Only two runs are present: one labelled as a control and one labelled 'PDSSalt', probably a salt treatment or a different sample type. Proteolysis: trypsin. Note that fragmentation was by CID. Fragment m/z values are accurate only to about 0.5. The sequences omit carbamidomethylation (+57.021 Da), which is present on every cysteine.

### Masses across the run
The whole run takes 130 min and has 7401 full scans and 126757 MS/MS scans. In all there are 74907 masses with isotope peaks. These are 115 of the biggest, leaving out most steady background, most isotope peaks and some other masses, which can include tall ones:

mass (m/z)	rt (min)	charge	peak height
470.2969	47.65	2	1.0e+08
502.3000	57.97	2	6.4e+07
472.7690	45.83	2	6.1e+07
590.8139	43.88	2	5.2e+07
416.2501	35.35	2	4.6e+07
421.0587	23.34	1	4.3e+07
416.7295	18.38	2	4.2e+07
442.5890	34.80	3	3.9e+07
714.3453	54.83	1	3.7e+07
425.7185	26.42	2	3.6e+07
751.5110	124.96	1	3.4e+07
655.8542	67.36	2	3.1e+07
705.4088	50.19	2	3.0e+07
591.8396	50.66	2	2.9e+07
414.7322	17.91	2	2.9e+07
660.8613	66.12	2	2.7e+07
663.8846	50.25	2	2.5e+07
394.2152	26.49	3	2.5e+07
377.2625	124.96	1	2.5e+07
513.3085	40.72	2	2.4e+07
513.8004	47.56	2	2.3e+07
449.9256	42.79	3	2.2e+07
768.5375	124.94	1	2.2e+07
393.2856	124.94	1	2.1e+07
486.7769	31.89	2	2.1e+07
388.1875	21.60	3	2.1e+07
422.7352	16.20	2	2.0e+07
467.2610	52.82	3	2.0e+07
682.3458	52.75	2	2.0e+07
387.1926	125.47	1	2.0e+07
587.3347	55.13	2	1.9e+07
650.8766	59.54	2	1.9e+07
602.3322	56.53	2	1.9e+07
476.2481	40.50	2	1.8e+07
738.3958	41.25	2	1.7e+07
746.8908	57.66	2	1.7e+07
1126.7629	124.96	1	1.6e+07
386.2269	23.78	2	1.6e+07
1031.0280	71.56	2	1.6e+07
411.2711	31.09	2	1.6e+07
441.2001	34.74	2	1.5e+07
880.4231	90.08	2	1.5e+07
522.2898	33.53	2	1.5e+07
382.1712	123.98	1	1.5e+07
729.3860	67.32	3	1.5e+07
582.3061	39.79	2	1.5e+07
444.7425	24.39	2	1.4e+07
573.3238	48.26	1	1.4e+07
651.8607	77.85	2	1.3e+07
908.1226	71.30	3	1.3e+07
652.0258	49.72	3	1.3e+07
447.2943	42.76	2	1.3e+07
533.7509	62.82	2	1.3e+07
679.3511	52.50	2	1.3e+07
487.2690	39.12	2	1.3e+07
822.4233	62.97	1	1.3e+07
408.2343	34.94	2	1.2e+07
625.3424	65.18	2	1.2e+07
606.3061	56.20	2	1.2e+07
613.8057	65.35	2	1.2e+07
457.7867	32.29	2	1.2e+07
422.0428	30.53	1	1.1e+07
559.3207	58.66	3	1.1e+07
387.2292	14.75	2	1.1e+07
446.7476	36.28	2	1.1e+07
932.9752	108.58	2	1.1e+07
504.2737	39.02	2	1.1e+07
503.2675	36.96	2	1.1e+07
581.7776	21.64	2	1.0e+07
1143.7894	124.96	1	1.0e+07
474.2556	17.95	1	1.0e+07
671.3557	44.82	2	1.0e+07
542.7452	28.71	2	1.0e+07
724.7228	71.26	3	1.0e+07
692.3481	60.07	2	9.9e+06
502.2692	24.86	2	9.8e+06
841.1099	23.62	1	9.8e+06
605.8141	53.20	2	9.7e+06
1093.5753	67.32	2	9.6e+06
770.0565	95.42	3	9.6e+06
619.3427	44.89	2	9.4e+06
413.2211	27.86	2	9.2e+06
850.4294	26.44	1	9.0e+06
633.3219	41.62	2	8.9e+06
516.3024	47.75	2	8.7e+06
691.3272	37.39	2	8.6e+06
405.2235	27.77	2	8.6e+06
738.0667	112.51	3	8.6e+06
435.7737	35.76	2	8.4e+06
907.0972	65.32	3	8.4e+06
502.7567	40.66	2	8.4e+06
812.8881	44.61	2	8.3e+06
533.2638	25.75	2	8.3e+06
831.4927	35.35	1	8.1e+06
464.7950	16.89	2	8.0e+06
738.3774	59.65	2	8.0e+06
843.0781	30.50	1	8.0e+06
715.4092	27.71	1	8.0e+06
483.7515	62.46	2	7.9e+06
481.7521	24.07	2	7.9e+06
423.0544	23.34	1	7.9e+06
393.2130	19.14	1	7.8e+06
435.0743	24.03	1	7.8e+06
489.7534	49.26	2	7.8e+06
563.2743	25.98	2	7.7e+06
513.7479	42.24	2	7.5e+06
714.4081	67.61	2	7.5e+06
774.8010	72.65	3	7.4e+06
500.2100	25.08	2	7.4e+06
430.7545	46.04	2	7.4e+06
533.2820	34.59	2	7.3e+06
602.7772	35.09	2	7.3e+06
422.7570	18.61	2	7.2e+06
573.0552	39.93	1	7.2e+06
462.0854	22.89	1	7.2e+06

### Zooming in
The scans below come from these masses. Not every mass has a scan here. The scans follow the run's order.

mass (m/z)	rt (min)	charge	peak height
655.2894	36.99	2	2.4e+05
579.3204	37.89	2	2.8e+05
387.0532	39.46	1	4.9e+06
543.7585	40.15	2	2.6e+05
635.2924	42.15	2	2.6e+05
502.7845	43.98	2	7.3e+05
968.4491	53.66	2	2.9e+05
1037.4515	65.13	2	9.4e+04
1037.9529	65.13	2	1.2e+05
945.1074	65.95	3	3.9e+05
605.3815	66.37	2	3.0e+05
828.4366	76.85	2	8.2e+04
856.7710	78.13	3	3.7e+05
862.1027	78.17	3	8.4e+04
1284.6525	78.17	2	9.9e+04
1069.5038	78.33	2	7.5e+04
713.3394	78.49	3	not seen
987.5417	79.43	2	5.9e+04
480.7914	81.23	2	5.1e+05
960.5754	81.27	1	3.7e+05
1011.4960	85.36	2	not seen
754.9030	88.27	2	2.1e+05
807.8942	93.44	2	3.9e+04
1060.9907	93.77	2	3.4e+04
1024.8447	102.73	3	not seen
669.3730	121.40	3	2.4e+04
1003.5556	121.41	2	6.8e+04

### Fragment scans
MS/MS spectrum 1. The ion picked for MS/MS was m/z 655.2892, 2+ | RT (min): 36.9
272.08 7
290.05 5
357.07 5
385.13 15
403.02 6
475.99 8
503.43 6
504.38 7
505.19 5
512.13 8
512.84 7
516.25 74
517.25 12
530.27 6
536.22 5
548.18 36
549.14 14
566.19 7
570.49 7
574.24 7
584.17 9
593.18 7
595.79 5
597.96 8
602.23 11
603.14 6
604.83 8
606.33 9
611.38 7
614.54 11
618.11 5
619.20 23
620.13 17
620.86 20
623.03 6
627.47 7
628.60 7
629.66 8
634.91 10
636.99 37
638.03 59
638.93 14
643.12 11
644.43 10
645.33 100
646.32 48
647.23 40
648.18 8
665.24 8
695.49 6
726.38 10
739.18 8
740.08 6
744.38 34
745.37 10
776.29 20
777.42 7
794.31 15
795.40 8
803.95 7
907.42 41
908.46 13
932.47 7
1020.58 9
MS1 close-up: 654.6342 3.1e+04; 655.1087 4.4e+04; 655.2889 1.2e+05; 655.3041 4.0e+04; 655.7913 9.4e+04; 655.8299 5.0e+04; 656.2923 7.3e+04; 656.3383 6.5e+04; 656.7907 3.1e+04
Peptide call: ECIYVEPEDR
Confidence: 98%
Close rivals: none close
Marked peaks: 645.33 -> y5; 516.25 -> y4; 907.42 -> y7; 548.18 -> b4-H2O; 744.38 -> y6; 776.29 -> b6-H2O; 385.13 -> b3-H2O; 794.31 -> b6; 549.14 -> b4-H2O isotope; 908.46 -> y7 isotope; 517.25 -> y4 isotope; 726.38 -> y6-H2O; 745.37 -> y6 isotope; 1020.58 -> y8; 795.40 -> b6 isotope; 665.24 -> b5; 272.08 -> b2-H2O; 777.42 -> b6-H2O isotope; 566.19 -> b4; 403.02 -> b3

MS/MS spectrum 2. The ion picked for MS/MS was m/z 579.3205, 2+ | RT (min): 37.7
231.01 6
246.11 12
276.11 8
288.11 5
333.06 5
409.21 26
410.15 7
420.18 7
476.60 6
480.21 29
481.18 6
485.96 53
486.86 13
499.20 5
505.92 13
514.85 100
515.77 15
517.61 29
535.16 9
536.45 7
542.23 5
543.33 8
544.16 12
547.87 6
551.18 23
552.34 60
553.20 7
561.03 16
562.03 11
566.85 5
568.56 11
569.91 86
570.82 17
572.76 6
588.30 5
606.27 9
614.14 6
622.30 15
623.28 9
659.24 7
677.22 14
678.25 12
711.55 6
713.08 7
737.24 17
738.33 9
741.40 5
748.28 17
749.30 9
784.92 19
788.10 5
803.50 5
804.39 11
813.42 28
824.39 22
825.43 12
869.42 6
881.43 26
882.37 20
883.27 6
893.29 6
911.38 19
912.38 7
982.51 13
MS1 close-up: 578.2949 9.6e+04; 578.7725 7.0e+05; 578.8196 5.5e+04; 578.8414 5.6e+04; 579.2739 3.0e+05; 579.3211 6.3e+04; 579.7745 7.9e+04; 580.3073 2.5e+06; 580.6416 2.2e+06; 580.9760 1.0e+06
Peptide call: SSSALPPTAVAR picked at isotope +1
Confidence: 90%
Close rivals: none close
Marked peaks: 569.91 -> prec-H2O²⁺; 824.39 -> y8; 911.38 -> b10; 622.30 -> b7-H2O; 982.51 -> y10 or b11; 825.43 -> y8 isotope; 246.11 -> y2; 535.16 -> y11²⁺; 543.33 -> b6; 912.38 -> b10 isotope; 711.55 -> y7; 893.29 -> b10-H2O; 499.20 -> y5-H2O; 333.06 -> b4; 741.40 -> b8

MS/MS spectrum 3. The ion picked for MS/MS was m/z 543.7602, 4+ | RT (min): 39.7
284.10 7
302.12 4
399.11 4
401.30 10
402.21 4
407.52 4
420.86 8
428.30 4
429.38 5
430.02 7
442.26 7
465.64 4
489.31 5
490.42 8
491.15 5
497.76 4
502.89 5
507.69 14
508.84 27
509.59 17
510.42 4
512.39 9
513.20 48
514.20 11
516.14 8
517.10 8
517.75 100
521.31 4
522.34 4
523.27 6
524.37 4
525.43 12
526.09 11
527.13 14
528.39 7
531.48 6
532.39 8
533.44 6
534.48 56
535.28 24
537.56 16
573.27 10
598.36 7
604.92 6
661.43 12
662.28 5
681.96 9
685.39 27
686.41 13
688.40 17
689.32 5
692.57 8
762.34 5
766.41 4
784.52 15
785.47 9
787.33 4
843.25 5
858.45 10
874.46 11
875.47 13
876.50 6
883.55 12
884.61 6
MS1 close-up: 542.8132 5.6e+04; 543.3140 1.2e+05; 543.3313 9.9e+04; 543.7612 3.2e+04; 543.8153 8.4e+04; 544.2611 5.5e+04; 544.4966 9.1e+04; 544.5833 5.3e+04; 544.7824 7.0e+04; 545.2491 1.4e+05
Peptide call: unidentified

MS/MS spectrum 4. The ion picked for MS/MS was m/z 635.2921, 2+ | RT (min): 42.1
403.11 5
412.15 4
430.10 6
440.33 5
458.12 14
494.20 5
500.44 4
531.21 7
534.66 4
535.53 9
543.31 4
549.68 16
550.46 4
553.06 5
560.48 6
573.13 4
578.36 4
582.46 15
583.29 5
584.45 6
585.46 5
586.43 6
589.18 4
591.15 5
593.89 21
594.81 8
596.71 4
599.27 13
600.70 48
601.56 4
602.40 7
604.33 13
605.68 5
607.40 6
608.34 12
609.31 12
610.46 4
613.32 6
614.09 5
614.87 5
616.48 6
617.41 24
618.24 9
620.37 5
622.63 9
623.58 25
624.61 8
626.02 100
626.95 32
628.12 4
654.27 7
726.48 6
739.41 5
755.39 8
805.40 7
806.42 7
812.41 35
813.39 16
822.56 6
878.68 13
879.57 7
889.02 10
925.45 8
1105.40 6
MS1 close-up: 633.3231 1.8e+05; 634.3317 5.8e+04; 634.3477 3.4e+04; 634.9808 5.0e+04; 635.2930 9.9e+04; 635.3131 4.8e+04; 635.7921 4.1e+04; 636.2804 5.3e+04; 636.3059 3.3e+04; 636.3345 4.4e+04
Peptide call: GGDDLGTCTFVK
Confidence: 99%
Close rivals: none close
Marked peaks: 626.02 -> prec-H2O²⁺; 812.41 -> y7; 813.39 -> y7 isotope; 458.12 -> b5; 755.39 -> y6; 925.45 -> y8; 654.27 -> y5; 430.10 -> a5; 1105.40 -> b11-H2O; 494.20 -> y4

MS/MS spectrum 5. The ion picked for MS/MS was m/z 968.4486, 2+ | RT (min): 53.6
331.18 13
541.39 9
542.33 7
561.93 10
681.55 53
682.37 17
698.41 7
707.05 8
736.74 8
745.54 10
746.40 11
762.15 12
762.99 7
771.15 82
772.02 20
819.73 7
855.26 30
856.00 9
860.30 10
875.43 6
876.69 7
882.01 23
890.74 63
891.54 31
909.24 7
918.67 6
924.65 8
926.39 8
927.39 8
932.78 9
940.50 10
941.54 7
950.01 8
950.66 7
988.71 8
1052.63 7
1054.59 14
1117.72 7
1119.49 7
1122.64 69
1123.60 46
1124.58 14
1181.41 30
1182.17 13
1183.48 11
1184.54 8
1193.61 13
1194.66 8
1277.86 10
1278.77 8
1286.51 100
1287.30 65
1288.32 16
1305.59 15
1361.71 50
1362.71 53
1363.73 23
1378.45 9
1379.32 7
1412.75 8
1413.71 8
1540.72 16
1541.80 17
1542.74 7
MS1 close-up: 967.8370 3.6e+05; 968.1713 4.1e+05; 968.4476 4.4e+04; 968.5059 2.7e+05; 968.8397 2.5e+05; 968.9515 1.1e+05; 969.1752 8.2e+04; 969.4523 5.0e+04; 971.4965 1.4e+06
Peptide call: LIAEGFGEEDEGADSQLR
Confidence: 90%
Close rivals: none close
Marked peaks: 855.26 -> y16²⁺; 1305.59 -> y12; 746.40 -> y7; 819.73 -> y15²⁺; 1119.49 -> y10; 875.43 -> y8

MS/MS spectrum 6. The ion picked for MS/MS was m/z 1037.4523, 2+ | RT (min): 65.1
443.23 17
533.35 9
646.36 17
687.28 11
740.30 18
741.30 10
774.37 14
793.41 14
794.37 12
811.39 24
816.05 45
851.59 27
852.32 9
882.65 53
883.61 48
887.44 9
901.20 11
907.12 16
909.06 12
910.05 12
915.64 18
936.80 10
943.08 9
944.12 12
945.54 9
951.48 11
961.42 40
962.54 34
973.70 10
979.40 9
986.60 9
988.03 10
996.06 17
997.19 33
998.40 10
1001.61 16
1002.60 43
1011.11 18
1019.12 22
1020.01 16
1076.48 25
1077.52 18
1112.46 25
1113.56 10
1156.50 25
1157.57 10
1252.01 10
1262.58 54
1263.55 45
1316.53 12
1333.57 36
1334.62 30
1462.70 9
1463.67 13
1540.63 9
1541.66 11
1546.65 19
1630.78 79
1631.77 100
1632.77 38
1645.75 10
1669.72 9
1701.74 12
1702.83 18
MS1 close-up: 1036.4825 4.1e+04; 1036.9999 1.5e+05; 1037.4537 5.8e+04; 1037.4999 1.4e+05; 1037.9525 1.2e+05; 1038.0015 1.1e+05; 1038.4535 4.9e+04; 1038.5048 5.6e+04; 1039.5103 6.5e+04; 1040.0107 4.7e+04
Peptide call: NSQVVDDCPGDLSYWYR
Confidence: 90%
Close rivals: none close
Marked peaks: 1002.60 -> y7; 1156.50 -> y9; 1546.65 -> y12; 740.30 -> b7-H2O; 774.37 -> y5; 1316.53 -> y10; 687.28 -> y4; 1157.57 -> y9 isotope; 1645.75 -> y13; 887.44 -> y6

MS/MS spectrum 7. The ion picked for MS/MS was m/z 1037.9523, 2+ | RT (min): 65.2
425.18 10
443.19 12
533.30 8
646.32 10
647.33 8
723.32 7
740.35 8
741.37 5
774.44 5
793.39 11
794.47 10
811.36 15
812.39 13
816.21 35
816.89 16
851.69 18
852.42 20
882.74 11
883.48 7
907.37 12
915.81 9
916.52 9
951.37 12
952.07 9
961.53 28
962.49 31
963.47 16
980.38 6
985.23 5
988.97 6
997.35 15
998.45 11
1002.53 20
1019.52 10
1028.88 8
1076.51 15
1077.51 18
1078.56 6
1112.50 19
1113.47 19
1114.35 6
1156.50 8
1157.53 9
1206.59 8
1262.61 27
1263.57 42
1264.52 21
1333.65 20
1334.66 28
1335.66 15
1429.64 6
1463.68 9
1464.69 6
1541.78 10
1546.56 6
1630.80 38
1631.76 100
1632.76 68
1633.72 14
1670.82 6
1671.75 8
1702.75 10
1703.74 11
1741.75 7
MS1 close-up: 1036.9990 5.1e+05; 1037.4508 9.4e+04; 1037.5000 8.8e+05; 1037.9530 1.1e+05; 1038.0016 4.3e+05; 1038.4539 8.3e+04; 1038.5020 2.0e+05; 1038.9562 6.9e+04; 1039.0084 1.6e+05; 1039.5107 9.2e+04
Peptide call: NSQVVDDCPGDLSYWYR picked at isotope +1
Confidence: 60%
Close rivals: none close
Marked peaks: 1002.53 -> y7; 997.35 -> b9-H2O; 1156.50 -> y9; 740.35 -> b7-H2O; 1546.56 -> y12; 980.38 -> y16²⁺; 774.44 -> y5

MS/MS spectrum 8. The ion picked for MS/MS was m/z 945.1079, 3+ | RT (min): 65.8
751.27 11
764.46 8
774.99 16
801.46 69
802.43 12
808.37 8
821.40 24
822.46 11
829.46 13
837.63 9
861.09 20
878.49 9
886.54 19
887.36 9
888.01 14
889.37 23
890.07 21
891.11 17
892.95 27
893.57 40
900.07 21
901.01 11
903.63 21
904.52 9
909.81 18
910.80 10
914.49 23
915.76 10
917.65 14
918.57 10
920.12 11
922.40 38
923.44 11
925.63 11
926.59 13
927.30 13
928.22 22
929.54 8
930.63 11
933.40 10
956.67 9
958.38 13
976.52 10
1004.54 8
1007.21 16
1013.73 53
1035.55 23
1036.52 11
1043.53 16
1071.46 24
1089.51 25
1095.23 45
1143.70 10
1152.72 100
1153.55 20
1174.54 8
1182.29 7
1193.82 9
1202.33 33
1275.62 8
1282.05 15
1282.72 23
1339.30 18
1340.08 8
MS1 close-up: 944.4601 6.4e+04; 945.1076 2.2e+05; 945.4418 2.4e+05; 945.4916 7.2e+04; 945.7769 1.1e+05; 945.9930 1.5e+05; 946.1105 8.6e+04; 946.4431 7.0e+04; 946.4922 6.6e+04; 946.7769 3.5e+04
Peptide call: GVNCVDYFTGGDRPFLITGSDDQTAK
Confidence: 99%
Close rivals: none close
Marked peaks: 1152.72 -> y21²⁺; 1013.73 -> y19²⁺; 1095.23 -> y20²⁺; 893.57 -> y24³⁺; 922.40 -> y9; 1202.33 -> y22²⁺; 821.40 -> y8; 1035.55 -> y10 or b19²⁺; 900.07 -> b16²⁺; 861.09 -> y16²⁺; 1339.30 -> y24²⁺; 774.99 -> y14²⁺; 1007.21 -> b18²⁺; 1282.05 -> y23²⁺; 822.46 -> y8 isotope; 923.44 -> y9 isotope; 956.67 -> b17²⁺; 808.37 -> b7; 764.46 -> y7

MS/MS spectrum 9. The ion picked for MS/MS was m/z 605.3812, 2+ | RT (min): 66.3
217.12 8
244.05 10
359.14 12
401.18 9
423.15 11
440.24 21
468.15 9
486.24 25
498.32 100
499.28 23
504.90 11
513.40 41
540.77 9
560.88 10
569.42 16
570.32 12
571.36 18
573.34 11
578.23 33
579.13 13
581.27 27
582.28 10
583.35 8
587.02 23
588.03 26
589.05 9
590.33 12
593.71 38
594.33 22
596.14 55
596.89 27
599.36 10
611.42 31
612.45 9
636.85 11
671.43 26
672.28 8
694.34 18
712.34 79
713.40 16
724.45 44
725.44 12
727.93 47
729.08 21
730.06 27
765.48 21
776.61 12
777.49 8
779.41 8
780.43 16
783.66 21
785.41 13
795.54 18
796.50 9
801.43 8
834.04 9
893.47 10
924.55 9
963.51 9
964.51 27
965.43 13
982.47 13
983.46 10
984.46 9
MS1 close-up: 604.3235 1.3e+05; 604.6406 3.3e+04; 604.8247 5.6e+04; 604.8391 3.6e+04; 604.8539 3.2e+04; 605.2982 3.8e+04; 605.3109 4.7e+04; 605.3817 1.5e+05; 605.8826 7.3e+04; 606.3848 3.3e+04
Peptide call: AITEAILPIIR
Confidence: 99%
Close rivals: none close
Marked peaks: 498.32 -> y4; 712.34 -> b7; 596.14 -> prec-H2O²⁺; 724.45 -> y6; 513.40 -> y9²⁺; 611.42 -> y5; 581.27 -> b6-H2O; 486.24 -> b5; 499.28 -> y4 isotope; 795.54 -> y7; 694.34 -> b7-H2O; 713.40 -> b7 isotope; 725.44 -> y6 isotope; 599.36 -> b6; 582.28 -> b6-H2O isotope; 401.18 -> y3; 468.15 -> b5-H2O; 612.45 -> y5 isotope; 924.55 -> y8; 796.50 -> y7 isotope

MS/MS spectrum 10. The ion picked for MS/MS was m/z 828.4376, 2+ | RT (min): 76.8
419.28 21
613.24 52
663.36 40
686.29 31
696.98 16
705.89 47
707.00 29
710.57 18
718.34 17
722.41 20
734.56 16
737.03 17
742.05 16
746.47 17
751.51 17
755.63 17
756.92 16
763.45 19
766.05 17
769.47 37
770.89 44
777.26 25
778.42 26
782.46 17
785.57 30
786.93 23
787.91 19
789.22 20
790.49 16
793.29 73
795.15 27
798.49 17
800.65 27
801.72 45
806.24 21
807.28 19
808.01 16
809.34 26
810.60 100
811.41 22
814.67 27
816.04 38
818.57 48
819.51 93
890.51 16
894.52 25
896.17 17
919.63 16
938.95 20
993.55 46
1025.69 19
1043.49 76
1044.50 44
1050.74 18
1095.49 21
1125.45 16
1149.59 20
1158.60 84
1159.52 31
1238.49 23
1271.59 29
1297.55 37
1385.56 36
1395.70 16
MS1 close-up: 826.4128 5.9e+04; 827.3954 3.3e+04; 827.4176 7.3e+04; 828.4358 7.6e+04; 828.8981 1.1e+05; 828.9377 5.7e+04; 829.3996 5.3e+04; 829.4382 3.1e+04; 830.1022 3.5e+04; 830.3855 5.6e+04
Peptide call: GVEVLDPLGLGVMDNK
Confidence: 99%
Close rivals: none close
Marked peaks: 819.51 -> prec-H2O²⁺; 1158.60 -> y11; 1043.49 -> y10; 613.24 -> b6; 993.55 -> b10; 1044.50 -> y10 isotope; 663.36 -> y6; 1159.52 -> y11 isotope; 1271.59 -> y12; 1149.59 -> b12; 1395.70 -> b14

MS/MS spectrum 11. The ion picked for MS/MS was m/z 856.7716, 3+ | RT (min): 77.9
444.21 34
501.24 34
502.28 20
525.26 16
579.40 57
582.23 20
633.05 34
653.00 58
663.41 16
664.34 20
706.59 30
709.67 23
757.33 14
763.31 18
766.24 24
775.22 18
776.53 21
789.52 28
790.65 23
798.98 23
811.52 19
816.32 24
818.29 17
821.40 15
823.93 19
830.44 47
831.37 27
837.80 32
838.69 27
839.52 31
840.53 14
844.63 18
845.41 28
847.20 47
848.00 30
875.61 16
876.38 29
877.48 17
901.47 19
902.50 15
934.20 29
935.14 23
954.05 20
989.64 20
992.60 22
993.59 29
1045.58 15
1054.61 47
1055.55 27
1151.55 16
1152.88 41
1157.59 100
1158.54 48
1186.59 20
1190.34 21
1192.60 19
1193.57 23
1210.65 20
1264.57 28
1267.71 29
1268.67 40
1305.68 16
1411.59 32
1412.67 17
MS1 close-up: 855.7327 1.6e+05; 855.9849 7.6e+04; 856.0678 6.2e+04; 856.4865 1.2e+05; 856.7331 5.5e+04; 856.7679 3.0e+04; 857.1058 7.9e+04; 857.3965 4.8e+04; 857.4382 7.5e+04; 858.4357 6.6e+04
Peptide call: LYQMQESGTLLFPAINVNDSVTK
Confidence: 90%
Close rivals: none close
Marked peaks: 1157.59 -> y11; 653.00 -> y12²⁺; 579.40 -> y11²⁺; 1158.54 -> y11 isotope; 847.20 -> b15²⁺; 633.05 -> b11²⁺; 837.80 -> b15-H2O²⁺; 1411.59 -> b12; 706.59 -> b12²⁺; 876.38 -> y8; 1264.57 -> b11; 845.41 -> y16²⁺; 766.24 -> y14²⁺; 816.32 -> y15²⁺; 709.67 -> y13²⁺; 664.34 -> b5; 989.64 -> y9; 775.22 -> b6-H2O; 1412.67 -> b12 isotope; 877.48 -> y8 isotope; 663.41 -> y6; 1151.55 -> b10

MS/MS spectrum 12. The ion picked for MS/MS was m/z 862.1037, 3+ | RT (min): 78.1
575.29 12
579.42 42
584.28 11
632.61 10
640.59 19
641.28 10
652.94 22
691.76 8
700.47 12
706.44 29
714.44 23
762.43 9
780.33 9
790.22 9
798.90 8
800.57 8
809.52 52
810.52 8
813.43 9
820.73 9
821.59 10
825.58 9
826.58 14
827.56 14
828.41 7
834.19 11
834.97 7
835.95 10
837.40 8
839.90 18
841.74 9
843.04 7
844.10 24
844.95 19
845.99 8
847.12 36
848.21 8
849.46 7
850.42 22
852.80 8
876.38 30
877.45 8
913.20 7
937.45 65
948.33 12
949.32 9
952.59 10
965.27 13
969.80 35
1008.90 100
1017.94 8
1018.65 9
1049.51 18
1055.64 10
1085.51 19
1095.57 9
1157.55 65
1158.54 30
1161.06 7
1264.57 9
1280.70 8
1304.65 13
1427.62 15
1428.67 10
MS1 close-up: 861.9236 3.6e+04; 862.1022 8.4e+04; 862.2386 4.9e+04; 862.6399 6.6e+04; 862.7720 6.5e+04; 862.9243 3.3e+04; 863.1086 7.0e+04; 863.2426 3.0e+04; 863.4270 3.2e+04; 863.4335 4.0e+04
Relative to scan 11, the neutral mass is about 16.00 Da heavier. Recurring here: that scan's y8, y11, y11²⁺ and y12²⁺. Shifted by that mass, divided by the ion's charge: that scan's b11 to 1280.70, b11²⁺ to 641.28, b12 to 1427.62, b12²⁺ to 714.44.
Peptide call: LYQM(ox)QESGTLLFPAINVNDSVTK
Confidence: 90%
Close rivals: none close
Marked peaks: 1157.55 -> y11; 579.42 -> y11²⁺; 1158.54 -> y11 isotope; 876.38 -> y8; 714.44 -> b12²⁺; 652.94 -> y12²⁺; 1427.62 -> b12; 1304.65 -> y12; 641.28 -> b11²⁺; 1428.67 -> b12 isotope; 952.59 -> b17-H2O²⁺; 762.43 -> y7; 1018.65 -> b18²⁺; 877.45 -> y8 isotope; 1280.70 -> b11

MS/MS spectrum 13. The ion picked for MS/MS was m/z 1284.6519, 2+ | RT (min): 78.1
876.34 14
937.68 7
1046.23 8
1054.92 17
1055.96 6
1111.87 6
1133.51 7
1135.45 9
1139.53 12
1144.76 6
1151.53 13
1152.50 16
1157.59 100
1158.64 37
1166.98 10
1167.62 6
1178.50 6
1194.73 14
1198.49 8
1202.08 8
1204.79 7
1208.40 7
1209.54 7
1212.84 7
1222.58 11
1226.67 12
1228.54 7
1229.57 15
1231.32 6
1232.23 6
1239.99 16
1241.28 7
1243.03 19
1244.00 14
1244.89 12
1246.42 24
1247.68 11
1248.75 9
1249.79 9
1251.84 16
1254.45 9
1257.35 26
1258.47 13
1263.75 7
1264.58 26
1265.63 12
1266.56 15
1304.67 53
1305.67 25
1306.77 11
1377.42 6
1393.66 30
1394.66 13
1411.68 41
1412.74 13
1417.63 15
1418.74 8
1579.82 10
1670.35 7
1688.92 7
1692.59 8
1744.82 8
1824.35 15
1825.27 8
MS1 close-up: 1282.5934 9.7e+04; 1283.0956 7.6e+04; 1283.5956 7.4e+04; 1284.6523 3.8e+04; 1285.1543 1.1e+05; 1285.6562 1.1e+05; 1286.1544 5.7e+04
The same neutral mass as scan 11, at another charge and at about the same time. The peaks in common include that scan's b10, b11, b12, y8 and y11.
Peptide call: LYQMQESGTLLFPAINVNDSVTK
Confidence: 90%
Close rivals: none close
Marked peaks: 1157.59 -> y11; 1304.67 -> y12; 1411.68 -> b12; 1158.64 -> y11 isotope; 1393.66 -> b12-H2O; 1264.58 -> b11; 1305.67 -> y12 isotope; 1417.63 -> y13; 876.34 -> y8; 1151.53 -> b10; 1412.74 -> b12 isotope; 1265.63 -> b11 isotope; 1579.82 -> b14; 1418.74 -> y13 isotope; 1688.92 -> y16; 1133.51 -> b10-H2O

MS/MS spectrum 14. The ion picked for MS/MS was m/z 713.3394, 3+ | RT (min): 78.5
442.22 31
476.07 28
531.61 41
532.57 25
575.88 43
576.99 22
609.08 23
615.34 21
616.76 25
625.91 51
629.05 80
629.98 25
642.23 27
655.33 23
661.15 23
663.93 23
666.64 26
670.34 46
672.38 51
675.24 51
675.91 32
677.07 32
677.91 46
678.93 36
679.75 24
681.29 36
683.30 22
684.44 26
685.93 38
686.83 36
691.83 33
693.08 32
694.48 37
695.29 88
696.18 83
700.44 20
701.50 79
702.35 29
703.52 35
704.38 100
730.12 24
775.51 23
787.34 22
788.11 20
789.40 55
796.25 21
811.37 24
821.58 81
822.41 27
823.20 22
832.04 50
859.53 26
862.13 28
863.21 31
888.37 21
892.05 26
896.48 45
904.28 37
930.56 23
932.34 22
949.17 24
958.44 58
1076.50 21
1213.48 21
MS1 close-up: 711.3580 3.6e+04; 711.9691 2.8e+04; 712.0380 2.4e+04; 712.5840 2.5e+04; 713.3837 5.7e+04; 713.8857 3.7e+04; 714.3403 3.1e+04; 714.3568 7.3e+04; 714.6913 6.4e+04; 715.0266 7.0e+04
Peptide call: QLEETEIDEYVAEIEAEK
Confidence: 90%
Close rivals: none close
Marked peaks: 958.44 -> b8; 789.40 -> y7; 675.24 -> b11²⁺; 625.91 -> b10²⁺; 832.04 -> b14²⁺; 896.48 -> b15²⁺; 476.07 -> y4; 616.76 -> b10-H2O²⁺; 949.17 -> y16²⁺; 775.51 -> b13²⁺; 932.34 -> b16²⁺; 888.37 -> y8; 700.44 -> y6-H2O

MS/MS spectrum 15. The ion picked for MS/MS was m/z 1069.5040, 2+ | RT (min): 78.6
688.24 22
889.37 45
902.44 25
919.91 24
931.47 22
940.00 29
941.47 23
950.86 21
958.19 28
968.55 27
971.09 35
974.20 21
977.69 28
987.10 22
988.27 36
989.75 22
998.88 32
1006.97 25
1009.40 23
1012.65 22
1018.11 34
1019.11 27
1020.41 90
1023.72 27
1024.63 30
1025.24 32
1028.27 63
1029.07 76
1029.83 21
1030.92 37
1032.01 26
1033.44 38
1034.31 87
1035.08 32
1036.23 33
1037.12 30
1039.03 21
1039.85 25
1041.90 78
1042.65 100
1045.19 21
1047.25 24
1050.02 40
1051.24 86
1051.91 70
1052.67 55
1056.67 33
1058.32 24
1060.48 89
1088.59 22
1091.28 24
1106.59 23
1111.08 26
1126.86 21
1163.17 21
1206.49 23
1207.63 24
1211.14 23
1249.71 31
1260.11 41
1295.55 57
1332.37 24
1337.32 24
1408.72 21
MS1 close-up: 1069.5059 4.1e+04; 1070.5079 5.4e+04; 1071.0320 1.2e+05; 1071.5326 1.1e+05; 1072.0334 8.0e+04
Peptide call: QLEETEIDEYVAEIEAEK
Confidence: 60%
Close rivals: none close
Marked peaks: 1060.48 -> prec-H2O²⁺; 1051.24 -> y9; 1295.55 -> y11; 941.47 -> b8-NH3; 1408.72 -> y12

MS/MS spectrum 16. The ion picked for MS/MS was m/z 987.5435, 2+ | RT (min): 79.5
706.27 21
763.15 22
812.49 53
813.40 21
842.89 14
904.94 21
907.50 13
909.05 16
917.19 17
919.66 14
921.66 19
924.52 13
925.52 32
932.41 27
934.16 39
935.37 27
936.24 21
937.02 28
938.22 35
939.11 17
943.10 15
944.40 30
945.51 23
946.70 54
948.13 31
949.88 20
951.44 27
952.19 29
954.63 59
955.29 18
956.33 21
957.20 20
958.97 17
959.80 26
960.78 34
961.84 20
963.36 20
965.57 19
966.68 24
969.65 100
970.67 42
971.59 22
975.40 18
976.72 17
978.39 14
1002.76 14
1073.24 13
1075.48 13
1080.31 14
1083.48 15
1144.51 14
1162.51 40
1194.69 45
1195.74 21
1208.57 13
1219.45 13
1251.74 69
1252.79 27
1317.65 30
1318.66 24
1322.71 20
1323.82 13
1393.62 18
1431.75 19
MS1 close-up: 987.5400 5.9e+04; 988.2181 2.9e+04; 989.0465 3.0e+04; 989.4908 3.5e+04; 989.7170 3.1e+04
Peptide call: GVYNFAAGPATLPLSVLQR
Confidence: 90%
Close rivals: none close
Marked peaks: 1251.74 -> y12; 812.49 -> y7; 1194.69 -> y11; 1162.51 -> b12; 925.52 -> y8; 1252.79 -> y12 isotope; 1195.74 -> y11 isotope; 706.27 -> b7-NH3; 813.40 -> y7 isotope; 1322.71 -> y13; 958.97 -> y18²⁺; 1144.51 -> b12-H2O; 1323.82 -> y13 isotope; 907.50 -> y8-H2O

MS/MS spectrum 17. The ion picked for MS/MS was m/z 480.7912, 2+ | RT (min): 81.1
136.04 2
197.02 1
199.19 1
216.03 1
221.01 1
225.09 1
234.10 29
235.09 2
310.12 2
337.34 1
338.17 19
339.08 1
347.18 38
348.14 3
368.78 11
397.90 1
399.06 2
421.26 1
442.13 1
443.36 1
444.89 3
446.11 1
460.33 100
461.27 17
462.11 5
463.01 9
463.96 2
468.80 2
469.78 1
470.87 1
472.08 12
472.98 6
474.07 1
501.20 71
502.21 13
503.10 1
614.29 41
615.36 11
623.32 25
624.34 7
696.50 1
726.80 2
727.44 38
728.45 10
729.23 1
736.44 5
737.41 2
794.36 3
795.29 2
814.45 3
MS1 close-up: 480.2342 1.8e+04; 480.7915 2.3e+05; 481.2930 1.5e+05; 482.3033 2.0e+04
Peptide call: (pyro)-QILYLISK
Confidence: 99%
Close rivals: none close
Marked peaks: 460.33 -> y4; 501.20 -> b4; 614.29 -> b5; 727.44 -> b6; 347.18 -> y3; 234.10 -> y2; 623.32 -> y5; 338.17 -> b3; 461.27 -> y4 isotope; 502.21 -> b4 isotope; 472.08 -> prec-H2O²⁺; 615.36 -> b5 isotope; 368.78 -> y6²⁺; 728.45 -> b6 isotope; 624.34 -> y5 isotope; 736.44 -> y6; 814.45 -> b7; 310.12 -> a3; 737.41 -> y6 isotope

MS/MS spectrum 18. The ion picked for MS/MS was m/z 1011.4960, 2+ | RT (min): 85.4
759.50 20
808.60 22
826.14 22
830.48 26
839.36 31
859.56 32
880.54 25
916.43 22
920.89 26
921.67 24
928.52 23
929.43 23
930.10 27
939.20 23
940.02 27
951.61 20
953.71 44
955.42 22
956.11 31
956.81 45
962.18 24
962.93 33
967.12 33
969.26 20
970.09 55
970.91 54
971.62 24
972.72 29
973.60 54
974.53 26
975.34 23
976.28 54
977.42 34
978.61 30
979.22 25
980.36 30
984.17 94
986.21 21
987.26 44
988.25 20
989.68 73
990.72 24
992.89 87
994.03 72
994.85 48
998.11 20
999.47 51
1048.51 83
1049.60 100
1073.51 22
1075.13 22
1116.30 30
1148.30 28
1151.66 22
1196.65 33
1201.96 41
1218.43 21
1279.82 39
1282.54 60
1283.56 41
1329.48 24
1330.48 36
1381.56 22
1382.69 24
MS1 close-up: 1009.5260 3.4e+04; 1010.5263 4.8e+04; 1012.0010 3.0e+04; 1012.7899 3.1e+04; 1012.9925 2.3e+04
Peptide call: NYSQFVSFPIFTWQEK picked at isotope +1
Confidence: 65%
Close rivals: none close
Marked peaks: 1048.51 -> y8; 1282.54 -> y10; 1283.56 -> y10 isotope; 1330.48 -> b11; 1382.69 -> y11 isotope; 1381.56 -> y11; 826.14 -> b7; 955.42 -> b8-H2O; 951.61 -> y7

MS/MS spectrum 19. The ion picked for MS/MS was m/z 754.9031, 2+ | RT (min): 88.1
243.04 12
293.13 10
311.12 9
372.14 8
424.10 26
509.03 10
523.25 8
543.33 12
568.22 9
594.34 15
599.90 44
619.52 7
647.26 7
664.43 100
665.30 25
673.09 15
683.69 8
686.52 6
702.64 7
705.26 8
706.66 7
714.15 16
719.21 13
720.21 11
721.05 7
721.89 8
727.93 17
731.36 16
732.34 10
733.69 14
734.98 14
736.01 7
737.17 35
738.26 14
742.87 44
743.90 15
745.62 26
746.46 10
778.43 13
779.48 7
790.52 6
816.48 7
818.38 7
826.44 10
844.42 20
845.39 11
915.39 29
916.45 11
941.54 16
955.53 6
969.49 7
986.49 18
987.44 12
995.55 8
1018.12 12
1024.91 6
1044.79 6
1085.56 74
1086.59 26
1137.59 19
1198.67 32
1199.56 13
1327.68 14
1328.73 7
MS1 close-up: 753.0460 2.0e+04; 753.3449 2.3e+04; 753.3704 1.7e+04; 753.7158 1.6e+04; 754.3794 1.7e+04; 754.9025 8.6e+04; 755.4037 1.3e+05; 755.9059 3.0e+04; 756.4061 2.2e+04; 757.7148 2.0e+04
Peptide call: VGSGAPVYLAAVLEY
Confidence: 99%
Close rivals: none close
Marked peaks: 1085.56 -> b12; 1198.67 -> b13; 915.39 -> b10; 1086.59 -> b12 isotope; 424.10 -> y3; 665.30 -> y6; 844.42 -> b9; 1137.59 -> y10; 986.49 -> b11; 941.54 -> y8; 731.36 -> b8; 594.34 -> y5; 1327.68 -> b14; 1199.56 -> b13 isotope; 778.43 -> y7; 987.44 -> b11 isotope; 916.45 -> b10 isotope; 845.39 -> b9 isotope; 826.44 -> b9-H2O; 293.13 -> y2-H2O; 311.12 -> y2; 568.22 -> b7; 372.14 -> b5; 523.25 -> y4; 1328.73 -> b14 isotope; 647.26 -> y6-H2O; 816.48 -> a9; 779.48 -> y7 isotope; 969.49 -> b11-NH3

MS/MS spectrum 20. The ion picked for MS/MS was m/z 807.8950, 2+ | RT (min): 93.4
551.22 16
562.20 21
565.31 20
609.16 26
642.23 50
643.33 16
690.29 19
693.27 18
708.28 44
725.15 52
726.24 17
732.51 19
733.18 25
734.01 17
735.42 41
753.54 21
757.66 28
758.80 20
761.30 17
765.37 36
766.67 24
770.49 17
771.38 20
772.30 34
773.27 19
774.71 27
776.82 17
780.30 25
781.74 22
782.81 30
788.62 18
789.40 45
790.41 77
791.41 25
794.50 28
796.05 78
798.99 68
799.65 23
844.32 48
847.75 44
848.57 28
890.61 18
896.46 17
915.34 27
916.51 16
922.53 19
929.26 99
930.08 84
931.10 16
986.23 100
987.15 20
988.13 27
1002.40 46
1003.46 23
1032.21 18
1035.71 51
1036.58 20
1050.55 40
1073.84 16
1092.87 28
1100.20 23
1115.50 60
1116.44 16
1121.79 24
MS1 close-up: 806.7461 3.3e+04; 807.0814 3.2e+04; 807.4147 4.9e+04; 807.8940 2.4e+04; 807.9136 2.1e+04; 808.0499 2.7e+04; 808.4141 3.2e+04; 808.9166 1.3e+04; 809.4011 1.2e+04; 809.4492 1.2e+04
Peptide call: SLGEIISAFEFMDR
Confidence: 45%
Close rivals: SLGEILSAFEFMDR (45%)
These differ only by I and L, which have the same mass.
Marked peaks (first sequence): 798.99 -> prec-H2O²⁺; 1115.50 -> y9; 844.32 -> y6; 1002.40 -> y8; 915.34 -> y7; 1003.46 -> y8 isotope; 771.38 -> b8; 916.51 -> y7 isotope; 551.22 -> y4-NH3; 1116.44 -> y9 isotope

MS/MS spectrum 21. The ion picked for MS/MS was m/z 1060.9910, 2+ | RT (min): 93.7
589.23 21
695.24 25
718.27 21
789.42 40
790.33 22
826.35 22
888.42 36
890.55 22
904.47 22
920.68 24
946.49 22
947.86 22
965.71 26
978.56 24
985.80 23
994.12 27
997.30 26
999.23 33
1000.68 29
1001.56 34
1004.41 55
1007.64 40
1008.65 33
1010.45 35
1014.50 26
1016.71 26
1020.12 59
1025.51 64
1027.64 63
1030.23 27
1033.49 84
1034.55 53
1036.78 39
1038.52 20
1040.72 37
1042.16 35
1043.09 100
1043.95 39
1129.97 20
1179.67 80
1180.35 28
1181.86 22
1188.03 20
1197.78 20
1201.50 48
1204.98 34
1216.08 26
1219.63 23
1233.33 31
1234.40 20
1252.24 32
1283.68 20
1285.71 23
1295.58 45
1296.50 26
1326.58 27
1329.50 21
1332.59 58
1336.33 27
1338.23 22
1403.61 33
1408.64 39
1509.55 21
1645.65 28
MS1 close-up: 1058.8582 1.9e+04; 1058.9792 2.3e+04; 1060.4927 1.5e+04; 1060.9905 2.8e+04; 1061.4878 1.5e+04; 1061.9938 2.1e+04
Peptide call: (pyro)-QLEETEIDEYVAEIEAEK
Confidence: 90%
Close rivals: none close
Marked peaks: 1332.59 -> b11; 1295.58 -> y11; 789.42 -> y7; 1408.64 -> y12; 888.42 -> y8; 1403.61 -> b12; 1645.65 -> b14; 1296.50 -> y11 isotope; 695.24 -> b6-H2O; 790.33 -> y7 isotope; 826.35 -> b7; 589.23 -> y5; 718.27 -> y6

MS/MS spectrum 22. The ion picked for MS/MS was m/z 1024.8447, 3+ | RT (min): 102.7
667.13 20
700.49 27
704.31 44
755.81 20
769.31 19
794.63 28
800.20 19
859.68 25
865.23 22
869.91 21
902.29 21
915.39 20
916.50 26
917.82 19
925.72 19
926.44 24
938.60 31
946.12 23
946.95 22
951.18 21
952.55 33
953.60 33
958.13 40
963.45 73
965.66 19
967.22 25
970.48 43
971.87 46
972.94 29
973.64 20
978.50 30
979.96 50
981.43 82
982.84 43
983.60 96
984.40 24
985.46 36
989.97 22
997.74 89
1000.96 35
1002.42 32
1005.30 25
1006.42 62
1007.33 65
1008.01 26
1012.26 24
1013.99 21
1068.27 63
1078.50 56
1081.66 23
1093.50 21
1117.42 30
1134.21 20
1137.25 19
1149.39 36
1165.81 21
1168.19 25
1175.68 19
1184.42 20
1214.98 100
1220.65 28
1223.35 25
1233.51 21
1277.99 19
Peptide call: DAQESLPDGLCGEILLGSSNVLVALDETR picked at isotope +1
Confidence: 55%
Close rivals: none close
Marked peaks: 1214.98 -> y23²⁺; 1078.50 -> b21²⁺; 971.87 -> b19²⁺; 704.31 -> y6; 916.50 -> y8; 915.39 -> y17²⁺; 800.20 -> b15²⁺

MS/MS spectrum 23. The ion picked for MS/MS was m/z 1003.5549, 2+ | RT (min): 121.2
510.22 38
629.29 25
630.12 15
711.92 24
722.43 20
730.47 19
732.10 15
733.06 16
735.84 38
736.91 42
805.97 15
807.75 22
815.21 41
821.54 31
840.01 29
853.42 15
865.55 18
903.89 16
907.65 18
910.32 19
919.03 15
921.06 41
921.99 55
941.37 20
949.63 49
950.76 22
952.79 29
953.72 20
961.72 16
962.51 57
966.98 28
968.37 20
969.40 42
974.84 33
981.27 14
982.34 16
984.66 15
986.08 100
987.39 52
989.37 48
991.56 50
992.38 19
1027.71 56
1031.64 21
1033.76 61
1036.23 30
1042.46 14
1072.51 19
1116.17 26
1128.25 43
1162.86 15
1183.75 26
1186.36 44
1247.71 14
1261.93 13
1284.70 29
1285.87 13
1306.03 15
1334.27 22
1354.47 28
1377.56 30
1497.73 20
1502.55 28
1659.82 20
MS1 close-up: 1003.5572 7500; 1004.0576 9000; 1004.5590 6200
Peptide call: (ac)-ASLDTVTGDLGLVVLYLSK
Confidence: 99%
Close rivals: none close
Marked peaks: 991.56 -> y9; 510.22 -> y4; 821.54 -> y7; 1377.56 -> y13; 1284.70 -> b13; 629.29 -> b6; 1659.82 -> b16; 722.43 -> y6; 730.47 -> b7; 1072.51 -> b11; 992.38 -> y9 isotope; 1285.87 -> b13 isotope

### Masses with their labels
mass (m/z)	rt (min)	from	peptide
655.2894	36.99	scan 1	ECIYVEPEDR
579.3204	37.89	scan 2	SSSALPPTAVAR picked at isotope +1
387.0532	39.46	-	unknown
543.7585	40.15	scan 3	unknown
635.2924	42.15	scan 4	GGDDLGTCTFVK
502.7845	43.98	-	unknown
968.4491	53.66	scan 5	LIAEGFGEEDEGADSQLR
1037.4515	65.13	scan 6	NSQVVDDCPGDLSYWYR
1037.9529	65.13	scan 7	NSQVVDDCPGDLSYWYR picked at isotope +1 (uncertain)
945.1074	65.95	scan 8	GVNCVDYFTGGDRPFLITGSDDQTAK
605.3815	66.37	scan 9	AITEAILPIIR
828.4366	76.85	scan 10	GVEVLDPLGLGVMDNK
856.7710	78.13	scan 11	LYQMQESGTLLFPAINVNDSVTK
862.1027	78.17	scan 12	LYQM(ox)QESGTLLFPAINVNDSVTK
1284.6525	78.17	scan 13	LYQMQESGTLLFPAINVNDSVTK
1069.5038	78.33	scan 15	QLEETEIDEYVAEIEAEK (uncertain)
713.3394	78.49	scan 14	QLEETEIDEYVAEIEAEK
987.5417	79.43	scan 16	GVYNFAAGPATLPLSVLQR
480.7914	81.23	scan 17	(pyro)-QILYLISK
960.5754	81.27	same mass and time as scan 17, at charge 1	(pyro)-QILYLISK
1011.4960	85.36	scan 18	NYSQFVSFPIFTWQEK picked at isotope +1 (uncertain)
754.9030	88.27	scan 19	VGSGAPVYLAAVLEY
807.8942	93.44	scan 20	SLGEIISAFEFMDR (I or L uncertain)
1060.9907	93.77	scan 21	(pyro)-QLEETEIDEYVAEIEAEK
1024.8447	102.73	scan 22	DAQESLPDGLCGEILLGSSNVLVALDETR picked at isotope +1 (uncertain)
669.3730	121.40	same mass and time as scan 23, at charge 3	(ac)-ASLDTVTGDLGLVVLYLSK
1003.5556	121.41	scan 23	(ac)-ASLDTVTGDLGLVVLYLSK